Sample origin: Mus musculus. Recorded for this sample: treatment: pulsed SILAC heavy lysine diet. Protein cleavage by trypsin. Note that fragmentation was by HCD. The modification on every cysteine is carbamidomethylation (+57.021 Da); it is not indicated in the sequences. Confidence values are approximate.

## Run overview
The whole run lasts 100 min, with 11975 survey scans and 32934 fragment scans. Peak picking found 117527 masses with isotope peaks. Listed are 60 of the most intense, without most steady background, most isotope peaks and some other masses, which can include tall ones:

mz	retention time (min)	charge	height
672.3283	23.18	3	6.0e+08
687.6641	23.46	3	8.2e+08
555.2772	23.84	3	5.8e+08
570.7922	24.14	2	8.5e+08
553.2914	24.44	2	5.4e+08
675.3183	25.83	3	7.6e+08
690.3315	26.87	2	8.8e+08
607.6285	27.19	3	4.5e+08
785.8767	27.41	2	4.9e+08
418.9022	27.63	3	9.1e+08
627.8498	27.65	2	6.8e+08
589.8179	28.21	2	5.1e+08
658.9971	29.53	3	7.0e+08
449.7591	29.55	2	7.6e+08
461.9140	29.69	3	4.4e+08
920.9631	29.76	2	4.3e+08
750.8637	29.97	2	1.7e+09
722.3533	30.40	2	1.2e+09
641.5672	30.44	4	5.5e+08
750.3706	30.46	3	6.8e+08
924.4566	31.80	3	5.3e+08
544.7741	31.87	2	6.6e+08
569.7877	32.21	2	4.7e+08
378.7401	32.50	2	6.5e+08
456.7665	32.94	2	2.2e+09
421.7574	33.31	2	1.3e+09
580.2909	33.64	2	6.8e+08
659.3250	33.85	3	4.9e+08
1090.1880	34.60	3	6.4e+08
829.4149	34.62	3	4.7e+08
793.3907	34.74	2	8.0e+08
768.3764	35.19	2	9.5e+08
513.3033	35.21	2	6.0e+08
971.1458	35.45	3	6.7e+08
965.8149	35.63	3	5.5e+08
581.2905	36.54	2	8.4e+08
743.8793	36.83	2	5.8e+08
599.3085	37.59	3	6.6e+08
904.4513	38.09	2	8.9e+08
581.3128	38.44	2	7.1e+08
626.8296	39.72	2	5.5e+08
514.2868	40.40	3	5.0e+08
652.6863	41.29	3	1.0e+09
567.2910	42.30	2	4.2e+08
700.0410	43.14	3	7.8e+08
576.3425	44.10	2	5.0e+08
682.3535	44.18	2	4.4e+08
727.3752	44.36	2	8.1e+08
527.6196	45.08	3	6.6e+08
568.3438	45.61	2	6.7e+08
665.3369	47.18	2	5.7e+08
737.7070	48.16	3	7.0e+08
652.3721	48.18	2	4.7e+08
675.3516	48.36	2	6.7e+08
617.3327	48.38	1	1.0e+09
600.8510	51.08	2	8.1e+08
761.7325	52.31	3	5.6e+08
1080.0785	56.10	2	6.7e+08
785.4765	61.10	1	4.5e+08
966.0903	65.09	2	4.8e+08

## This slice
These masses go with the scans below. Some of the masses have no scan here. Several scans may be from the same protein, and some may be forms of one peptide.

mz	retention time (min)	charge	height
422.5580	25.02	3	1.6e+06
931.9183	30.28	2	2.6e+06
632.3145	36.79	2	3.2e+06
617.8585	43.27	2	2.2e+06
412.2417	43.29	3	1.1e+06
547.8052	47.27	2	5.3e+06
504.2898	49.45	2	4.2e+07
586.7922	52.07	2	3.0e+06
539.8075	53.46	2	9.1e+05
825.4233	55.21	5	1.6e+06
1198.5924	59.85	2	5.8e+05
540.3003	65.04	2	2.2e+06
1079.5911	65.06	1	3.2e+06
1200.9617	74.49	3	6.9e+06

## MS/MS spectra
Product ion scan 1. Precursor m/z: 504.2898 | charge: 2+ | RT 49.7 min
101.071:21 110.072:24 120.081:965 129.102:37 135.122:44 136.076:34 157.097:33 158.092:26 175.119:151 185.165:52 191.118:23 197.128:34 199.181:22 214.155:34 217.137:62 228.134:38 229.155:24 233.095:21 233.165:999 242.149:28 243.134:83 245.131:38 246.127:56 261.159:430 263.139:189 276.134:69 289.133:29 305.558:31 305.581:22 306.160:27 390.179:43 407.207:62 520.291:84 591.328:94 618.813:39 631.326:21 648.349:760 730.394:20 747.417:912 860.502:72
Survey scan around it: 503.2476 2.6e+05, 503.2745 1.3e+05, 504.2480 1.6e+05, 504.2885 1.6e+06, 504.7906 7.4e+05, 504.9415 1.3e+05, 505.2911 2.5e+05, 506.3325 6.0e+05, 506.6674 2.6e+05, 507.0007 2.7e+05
Rank 1: FLVGALTMR
ID confidence: confident
From: Cartilage intermediate layer protein 2 (Cilp2, D3Z7H8)
Peak assignments:
m/z 120.081: imm F
m/z 129.102: int(VG-CO)
m/z 157.097: int(VG)
m/z 158.092: y1-NH3
m/z 175.119: y1
m/z 228.134: int(VGA)
m/z 233.095: int(TM)
m/z 233.165: a2
m/z 242.149: int(GAL)
m/z 261.159: b2
m/z 289.133: y2-NH3
m/z 306.160: y2
m/z 390.179: y3-NH3
m/z 407.207: y3
m/z 520.291: y4
m/z 591.328: y5
m/z 631.326: y6-NH3
m/z 648.349: y6
m/z 730.394: y7-NH3
m/z 747.417: y7
m/z 860.502: y8

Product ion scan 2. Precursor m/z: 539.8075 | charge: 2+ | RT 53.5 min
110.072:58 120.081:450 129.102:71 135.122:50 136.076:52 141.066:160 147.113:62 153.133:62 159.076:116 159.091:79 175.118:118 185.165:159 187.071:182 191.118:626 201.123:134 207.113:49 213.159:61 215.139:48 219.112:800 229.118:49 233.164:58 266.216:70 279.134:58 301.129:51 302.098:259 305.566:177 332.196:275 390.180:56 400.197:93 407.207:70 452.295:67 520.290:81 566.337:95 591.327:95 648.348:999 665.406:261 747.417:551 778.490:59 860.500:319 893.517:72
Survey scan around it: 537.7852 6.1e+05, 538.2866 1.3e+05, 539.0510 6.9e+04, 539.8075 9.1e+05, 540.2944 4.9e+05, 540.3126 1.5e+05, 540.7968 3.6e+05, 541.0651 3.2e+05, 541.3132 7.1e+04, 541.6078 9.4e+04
Against scan 1, the neutral mass is about 71.04 Da heavier. Recurring here: that scan's y1, y3, y4, y5, y6, y7 and y8. Shifted by that mass: scan 1's b2 to 332.196 (b3 here).
Rank 1: AFLVGALTMR
ID confidence: confident
From: Cartilage intermediate layer protein 2 (Cilp2, D3Z7H8)
Peak assignments:
m/z 120.081: imm F
m/z 175.118: y1
m/z 185.165: int(LV-CO)
m/z 191.118: a2
m/z 213.159: int(LV)
m/z 215.139: int(LT)
m/z 219.112: b2
m/z 332.196: b3
m/z 390.180: y3-NH3
m/z 407.207: y3
m/z 520.290: y4
m/z 591.327: y5
m/z 648.348: y6
m/z 747.417: y7
m/z 860.500: y8

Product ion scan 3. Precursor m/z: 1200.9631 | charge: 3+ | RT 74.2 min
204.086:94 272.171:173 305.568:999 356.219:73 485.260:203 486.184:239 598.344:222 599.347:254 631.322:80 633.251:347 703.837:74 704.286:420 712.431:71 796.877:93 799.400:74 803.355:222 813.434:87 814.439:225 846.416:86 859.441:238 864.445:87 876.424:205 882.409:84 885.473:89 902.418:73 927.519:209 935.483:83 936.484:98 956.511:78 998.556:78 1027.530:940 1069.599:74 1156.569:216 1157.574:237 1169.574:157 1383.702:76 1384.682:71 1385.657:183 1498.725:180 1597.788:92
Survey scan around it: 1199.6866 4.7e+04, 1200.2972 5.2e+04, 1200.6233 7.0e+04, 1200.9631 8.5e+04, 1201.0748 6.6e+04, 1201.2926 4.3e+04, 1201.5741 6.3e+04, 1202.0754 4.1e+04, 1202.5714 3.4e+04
Rank 1: AYGTDRFAPAEQVQGVVVTLLNLEPAPGFTANPR with an M+2 precursor
ID confidence: possible
From: Cartilage intermediate layer protein 2 (Cilp2, D3Z7H8), if the peptide is right
Peak assignments:
m/z 272.171: y2
m/z 703.837: b13++
m/z 859.441: y8
m/z 882.409: b8
m/z 1027.530: y10
m/z 1156.569: y11
m/z 1157.574: y11 M+1
m/z 1383.702: y13

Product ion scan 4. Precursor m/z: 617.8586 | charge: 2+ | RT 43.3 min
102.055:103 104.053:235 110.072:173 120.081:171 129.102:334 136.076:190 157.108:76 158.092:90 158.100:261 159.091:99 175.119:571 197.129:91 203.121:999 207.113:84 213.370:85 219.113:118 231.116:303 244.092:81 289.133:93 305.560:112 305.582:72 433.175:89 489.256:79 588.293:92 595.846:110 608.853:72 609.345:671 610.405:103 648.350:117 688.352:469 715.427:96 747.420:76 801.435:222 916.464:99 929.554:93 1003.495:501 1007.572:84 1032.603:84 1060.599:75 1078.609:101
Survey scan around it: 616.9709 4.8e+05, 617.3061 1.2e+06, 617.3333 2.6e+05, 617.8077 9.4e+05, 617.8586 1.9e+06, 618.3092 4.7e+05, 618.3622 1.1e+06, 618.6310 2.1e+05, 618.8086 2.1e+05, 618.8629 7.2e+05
Compared with scan 2, the neutral mass is about 156.10 Da heavier. Shared peaks include that scan's y1, y6 and y7.
Rank 1: RAFLVGALTMR
ID confidence: confident
From: Cartilage intermediate layer protein 2 (Cilp2, D3Z7H8)
Peak assignments:
m/z 104.053: imm M
m/z 120.081: imm F
m/z 157.108: y1-H2O
m/z 158.092: y1-NH3
m/z 175.119: y1
m/z 289.133: y2-NH3
m/z 608.853: precursor-H2O++
m/z 609.345: precursor-NH3++
m/z 648.350: y6
m/z 715.427: b7
m/z 747.420: y7
m/z 929.554: b9
m/z 1007.572: y9
m/z 1032.603: a10
m/z 1060.599: b10
m/z 1078.609: y10

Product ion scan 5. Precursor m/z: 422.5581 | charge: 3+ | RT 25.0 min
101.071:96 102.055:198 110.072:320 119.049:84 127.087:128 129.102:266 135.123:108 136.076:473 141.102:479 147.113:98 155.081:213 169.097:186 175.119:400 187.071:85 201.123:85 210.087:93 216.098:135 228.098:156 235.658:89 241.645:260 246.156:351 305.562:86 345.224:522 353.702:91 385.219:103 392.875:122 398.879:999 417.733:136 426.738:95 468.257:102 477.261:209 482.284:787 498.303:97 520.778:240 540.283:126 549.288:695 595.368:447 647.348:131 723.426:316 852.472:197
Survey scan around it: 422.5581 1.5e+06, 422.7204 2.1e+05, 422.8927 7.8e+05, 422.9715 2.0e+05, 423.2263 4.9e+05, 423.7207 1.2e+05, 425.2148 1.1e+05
Rank 1: APGSTEQLHVAR
ID confidence: confident
From: Cartilage intermediate layer protein 2 (Cilp2, D3Z7H8)
Peak assignments:
m/z 101.071: imm Q
m/z 102.055: imm E
m/z 110.072: imm H
m/z 127.087: int(PG-CO)
m/z 141.102: a2
m/z 155.081: int(PG)
m/z 169.097: b2
m/z 175.119: y1
m/z 241.645: y4++
m/z 246.156: y2
m/z 345.224: y3
m/z 353.702: y6-NH3++
m/z 398.879: y11+++
m/z 417.733: y7-H2O++
m/z 426.738: y7++
m/z 468.257: y8-H2O++
m/z 477.261: y8++
m/z 482.284: y4
m/z 520.778: y9++
m/z 540.283: y10-H2O++
m/z 549.288: y10++
m/z 595.368: y5
m/z 723.426: y6
m/z 852.472: y7

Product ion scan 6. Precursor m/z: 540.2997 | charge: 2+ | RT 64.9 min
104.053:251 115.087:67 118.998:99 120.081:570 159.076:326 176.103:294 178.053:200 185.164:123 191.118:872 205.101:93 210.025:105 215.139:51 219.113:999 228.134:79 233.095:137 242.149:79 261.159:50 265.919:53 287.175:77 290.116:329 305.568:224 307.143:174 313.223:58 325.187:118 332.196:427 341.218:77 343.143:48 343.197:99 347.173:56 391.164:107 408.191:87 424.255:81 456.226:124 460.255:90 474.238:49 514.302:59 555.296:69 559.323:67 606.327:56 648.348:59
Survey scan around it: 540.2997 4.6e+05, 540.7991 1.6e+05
Relative to scan 2, this peptide measures about 0.98 Da heavier. Recurring here: that scan's b2 and b3. Moved by the same mass: that scan's y1 to 176.103, y3 to 408.191.
Rank 1: AFLVGALTMR[Deamidated]
ID confidence: probable
From: Cartilage intermediate layer protein 2 (Cilp2, D3Z7H8)
Peak assignments:
m/z 104.053: imm M
m/z 120.081: imm F
m/z 159.076: y1-NH3
m/z 176.103: y1
m/z 191.118: a2
m/z 205.101: int(TM-CO)
m/z 215.139: int(LT)
m/z 219.113: b2
m/z 228.134: int(VGA)
m/z 233.095: int(TM)
m/z 242.149: int(GAL)
m/z 261.159: int(FL)
m/z 290.116: y2-NH3
m/z 307.143: y2
m/z 332.196: b3
m/z 341.218: int(LVGA)
m/z 343.197: int(GALT)
m/z 391.164: y3-NH3
m/z 408.191: y3
m/z 559.323: b6

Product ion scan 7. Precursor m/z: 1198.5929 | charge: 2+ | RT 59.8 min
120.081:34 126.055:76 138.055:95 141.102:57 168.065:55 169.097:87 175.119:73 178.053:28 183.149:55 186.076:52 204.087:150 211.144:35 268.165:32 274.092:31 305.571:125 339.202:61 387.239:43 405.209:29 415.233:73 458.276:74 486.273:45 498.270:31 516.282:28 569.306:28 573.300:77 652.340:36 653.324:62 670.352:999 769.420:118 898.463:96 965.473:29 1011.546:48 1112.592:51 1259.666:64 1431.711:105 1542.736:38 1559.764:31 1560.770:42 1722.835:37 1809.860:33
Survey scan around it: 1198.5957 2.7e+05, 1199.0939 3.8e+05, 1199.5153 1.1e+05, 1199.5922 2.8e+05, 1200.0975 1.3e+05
Rank 1: APIGFTSYQGDFTIEVPPATER
ID confidence: confident
From: Cartilage intermediate layer protein 2 (Cilp2, D3Z7H8)
Peak assignments:
m/z 120.081: imm F
m/z 141.102: a2
m/z 169.097: b2
m/z 175.119: y1
m/z 183.149: int(PI-CO)
m/z 211.144: int(PI)
m/z 268.165: int(PIG)
m/z 339.202: b4
m/z 405.209: y3
m/z 415.233: int(PIGF)
m/z 458.276: a5
m/z 486.273: b5
m/z 516.282: int(PIGFT)
m/z 569.306: b6-H2O
m/z 573.300: y5
m/z 652.340: y6-H2O
m/z 653.324: y6-NH3
m/z 670.352: y6
m/z 769.420: y7
m/z 898.463: y8
m/z 965.473: b9
m/z 1011.546: y9
m/z 1112.592: y10
m/z 1259.666: y11
m/z 1431.711: y13
m/z 1542.736: y14-NH3
m/z 1559.764: y14
m/z 1560.770: y14 M+1
m/z 1722.835: y15
m/z 1809.860: y16

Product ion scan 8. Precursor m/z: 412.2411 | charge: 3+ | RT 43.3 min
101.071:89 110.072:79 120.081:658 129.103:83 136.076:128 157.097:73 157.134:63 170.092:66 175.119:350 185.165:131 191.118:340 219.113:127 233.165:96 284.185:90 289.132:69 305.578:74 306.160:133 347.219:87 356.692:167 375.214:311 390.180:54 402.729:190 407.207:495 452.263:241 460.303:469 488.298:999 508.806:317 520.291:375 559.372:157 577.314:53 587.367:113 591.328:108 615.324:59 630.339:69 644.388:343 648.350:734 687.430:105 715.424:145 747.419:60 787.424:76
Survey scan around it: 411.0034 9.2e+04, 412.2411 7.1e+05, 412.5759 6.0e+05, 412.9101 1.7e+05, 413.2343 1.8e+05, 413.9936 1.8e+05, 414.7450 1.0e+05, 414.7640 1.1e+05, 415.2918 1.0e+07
The same neutral mass as scan 4, at another charge and at about the same time. Shared peaks include scan 4's b7, y1, y6 and y7.
Rank 1: RAFLVGALTMR
ID confidence: confident
From: Cartilage intermediate layer protein 2 (Cilp2, D3Z7H8)
Peak assignments:
m/z 120.081: imm F
m/z 129.103: int(VG-CO)
m/z 157.097: int(VG)
m/z 175.119: y1
m/z 191.118: int(AF-CO)
m/z 219.113: int(AF)
m/z 289.132: y2-NH3
m/z 306.160: y2
m/z 347.219: a3
m/z 375.214: b3
m/z 390.180: y3-NH3
m/z 407.207: y3
m/z 460.303: a4
m/z 488.298: b4
m/z 520.291: y4
m/z 559.372: a5
m/z 587.367: b5
m/z 591.328: y5
m/z 630.339: y6-H2O
m/z 644.388: b6
m/z 648.350: y6
m/z 687.430: a7
m/z 715.424: b7
m/z 747.419: y7

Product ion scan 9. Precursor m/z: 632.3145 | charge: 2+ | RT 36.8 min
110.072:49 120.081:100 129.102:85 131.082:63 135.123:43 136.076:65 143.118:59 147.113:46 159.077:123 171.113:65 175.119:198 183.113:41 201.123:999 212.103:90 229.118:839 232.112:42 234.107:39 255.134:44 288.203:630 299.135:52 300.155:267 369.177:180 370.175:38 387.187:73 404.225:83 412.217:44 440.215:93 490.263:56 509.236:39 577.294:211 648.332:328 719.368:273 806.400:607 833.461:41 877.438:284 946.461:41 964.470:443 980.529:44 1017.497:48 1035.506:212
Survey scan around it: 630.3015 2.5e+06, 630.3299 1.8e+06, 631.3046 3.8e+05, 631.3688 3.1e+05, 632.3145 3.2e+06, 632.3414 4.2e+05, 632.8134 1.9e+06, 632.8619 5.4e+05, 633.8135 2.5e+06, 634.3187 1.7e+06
Rank 1: DLASASAASSDLR
ID confidence: confident
From: Cartilage intermediate layer protein 2 (Cilp2, D3Z7H8)
Peak assignments:
m/z 131.082: int(AS-CO)
m/z 159.077: int(AS)
m/z 175.119: y1
m/z 201.123: a2
m/z 229.118: b2
m/z 288.203: y2
m/z 300.155: b3
m/z 369.177: b4-H2O
m/z 387.187: b4
m/z 440.215: b5-H2O
m/z 490.263: y4
m/z 577.294: y5
m/z 648.332: y6
m/z 719.368: y7
m/z 806.400: y8
m/z 877.438: y9
m/z 946.461: y10-H2O
m/z 964.470: y10
m/z 1017.497: y11-H2O
m/z 1035.506: y11

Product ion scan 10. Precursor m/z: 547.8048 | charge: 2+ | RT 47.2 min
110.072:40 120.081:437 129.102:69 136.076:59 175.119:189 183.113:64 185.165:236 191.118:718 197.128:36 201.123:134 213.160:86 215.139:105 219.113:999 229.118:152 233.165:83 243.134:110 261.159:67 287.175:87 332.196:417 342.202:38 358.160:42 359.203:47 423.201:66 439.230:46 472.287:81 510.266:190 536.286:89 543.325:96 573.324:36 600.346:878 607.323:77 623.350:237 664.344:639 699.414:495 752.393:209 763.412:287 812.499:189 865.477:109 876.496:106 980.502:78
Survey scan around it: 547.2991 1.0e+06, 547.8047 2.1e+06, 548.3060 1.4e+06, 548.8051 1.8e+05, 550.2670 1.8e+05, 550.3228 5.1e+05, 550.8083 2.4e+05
Relative to scan 2, the neutral mass is about 15.99 Da heavier. The peaks in common include that scan's b2, b3 and y1. Moved by the same mass: that scan's y3 to 423.201, y4 to 536.286, y5 to 607.323, y6 to 664.344, y7 to 763.412.
Rank 1: AFLVGALTM[Oxidation]R
ID confidence: confident
From: Cartilage intermediate layer protein 2 (Cilp2, D3Z7H8)
Peak assignments:
m/z 120.081: imm F
m/z 175.119: y1
m/z 185.165: int(LV-CO)
m/z 191.118: a2
m/z 197.128: int(LT-H2O)
m/z 213.160: int(LV)
m/z 215.139: int(LT)
m/z 219.113: b2
m/z 233.165: int(FL-CO)
m/z 261.159: int(FL)
m/z 332.196: b3
m/z 359.203: y3-CH4SO
m/z 423.201: y3
m/z 472.287: y4-CH4SO
m/z 536.286: y4
m/z 543.325: y5-CH4SO
m/z 600.346: y6-CH4SO
m/z 607.323: y5
m/z 664.344: y6
m/z 699.414: y7-CH4SO
m/z 763.412: y7
m/z 812.499: y8-CH4SO
m/z 876.496: y8

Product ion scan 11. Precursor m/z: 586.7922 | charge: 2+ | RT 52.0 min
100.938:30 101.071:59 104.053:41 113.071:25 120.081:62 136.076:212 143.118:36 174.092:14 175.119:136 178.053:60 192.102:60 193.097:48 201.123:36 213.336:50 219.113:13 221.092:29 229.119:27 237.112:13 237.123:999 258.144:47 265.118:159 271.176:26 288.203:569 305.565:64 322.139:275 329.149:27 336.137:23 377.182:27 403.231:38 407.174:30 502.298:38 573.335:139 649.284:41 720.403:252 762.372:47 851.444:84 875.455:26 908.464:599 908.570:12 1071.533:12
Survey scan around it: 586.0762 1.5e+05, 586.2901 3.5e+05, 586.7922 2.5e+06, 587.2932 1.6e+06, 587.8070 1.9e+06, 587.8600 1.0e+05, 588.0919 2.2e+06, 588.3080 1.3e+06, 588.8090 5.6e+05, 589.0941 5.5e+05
Rank 1: TYGMFAVDLR
ID confidence: confident
From: Cartilage intermediate layer protein 2 (Cilp2, D3Z7H8)
Peak assignments:
m/z 104.053: imm M
m/z 120.081: imm F
m/z 136.076: imm Y
m/z 175.119: y1
m/z 193.097: int(YG-CO)
m/z 201.123: int(DL-CO)
m/z 219.113: int(FA)
m/z 221.092: int(YG)
m/z 229.119: int(DL)
m/z 237.123: a2
m/z 265.118: b2
m/z 271.176: y2-NH3
m/z 288.203: y2
m/z 322.139: b3
m/z 336.137: int(GMF)
m/z 403.231: y3
m/z 407.174: int(GMFA)
m/z 502.298: y4
m/z 573.335: y5
m/z 720.403: y6
m/z 851.444: y7
m/z 908.464: y8
m/z 1071.533: y9

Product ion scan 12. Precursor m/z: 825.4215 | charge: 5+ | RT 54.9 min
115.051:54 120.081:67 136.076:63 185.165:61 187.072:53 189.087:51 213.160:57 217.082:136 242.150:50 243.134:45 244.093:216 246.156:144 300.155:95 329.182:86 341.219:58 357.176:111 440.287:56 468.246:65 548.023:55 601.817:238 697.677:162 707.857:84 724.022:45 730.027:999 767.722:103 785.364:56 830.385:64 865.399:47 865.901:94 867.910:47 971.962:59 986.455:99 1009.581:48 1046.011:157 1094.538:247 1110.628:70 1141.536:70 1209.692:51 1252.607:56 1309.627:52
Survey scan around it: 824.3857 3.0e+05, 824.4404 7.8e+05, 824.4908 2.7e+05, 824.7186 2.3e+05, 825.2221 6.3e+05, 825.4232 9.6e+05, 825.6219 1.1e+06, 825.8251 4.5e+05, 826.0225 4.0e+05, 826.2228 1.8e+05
Rank 1: GGEIPLGSTEEAPALGELVLPPGTFHHPDGRPYTGPVEAR with an M+2 precursor
ID confidence: probable
From: Cartilage intermediate layer protein 2 (Cilp2, D3Z7H8)
Peak assignments:
m/z 115.051: b2
m/z 120.081: imm F
m/z 136.076: imm Y
m/z 185.165: int(LV-CO)
m/z 187.072: int(GE)
m/z 189.087: int(ST)
m/z 213.160: int(LV)
m/z 242.150: int(ALG)
m/z 243.134: int(EI)
m/z 244.093: b3
m/z 246.156: y2
m/z 300.155: int(GEI)
m/z 329.182: a4
m/z 357.176: b4
m/z 468.246: int(PALGE)
m/z 601.817: y11++
m/z 697.677: y19+++
m/z 707.857: y13++
m/z 730.027: y20+++
m/z 767.722: y21+++
m/z 1046.011: y19++
m/z 1094.538: y20++
m/z 1141.536: b12
m/z 1309.627: b14

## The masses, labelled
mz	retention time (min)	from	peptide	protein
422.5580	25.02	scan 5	APGSTEQLHVAR	Cilp2
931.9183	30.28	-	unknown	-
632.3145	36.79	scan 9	DLASASAASSDLR	Cilp2
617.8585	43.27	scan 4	RAFLVGALTMR	Cilp2
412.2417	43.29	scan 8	RAFLVGALTMR	Cilp2
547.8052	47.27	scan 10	AFLVGALTM[Oxidation]R	Cilp2
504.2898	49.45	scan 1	FLVGALTMR	Cilp2
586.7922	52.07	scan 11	TYGMFAVDLR	Cilp2
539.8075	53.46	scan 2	AFLVGALTMR	Cilp2
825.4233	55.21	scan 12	GGEIPLGSTEEAPALGELVLPPGTFHHPDGRPYTGPVEAR with an M+2 precursor	Cilp2
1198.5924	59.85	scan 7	APIGFTSYQGDFTIEVPPATER	Cilp2
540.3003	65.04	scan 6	AFLVGALTMR[Deamidated]	Cilp2
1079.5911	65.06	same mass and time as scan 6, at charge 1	AFLVGALTMR[Deamidated]	Cilp2
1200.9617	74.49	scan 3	AYGTDRFAPAEQVQGVVVTLLNLEPAPGFTANPR with an M+2 precursor (uncertain)	Cilp2, if the peptide is right

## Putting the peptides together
- Scans 1, 2, 4, 5, 6, 7, 8, 9, 10, 11 and 12: 8 peptides of Cartilage intermediate layer protein 2 (Cilp2, D3Z7H8). These scans cover residues 499-520, 568-607, 615-627, 640-661 and 718-728 of its 1162 residues. Scan 3 may belong here too.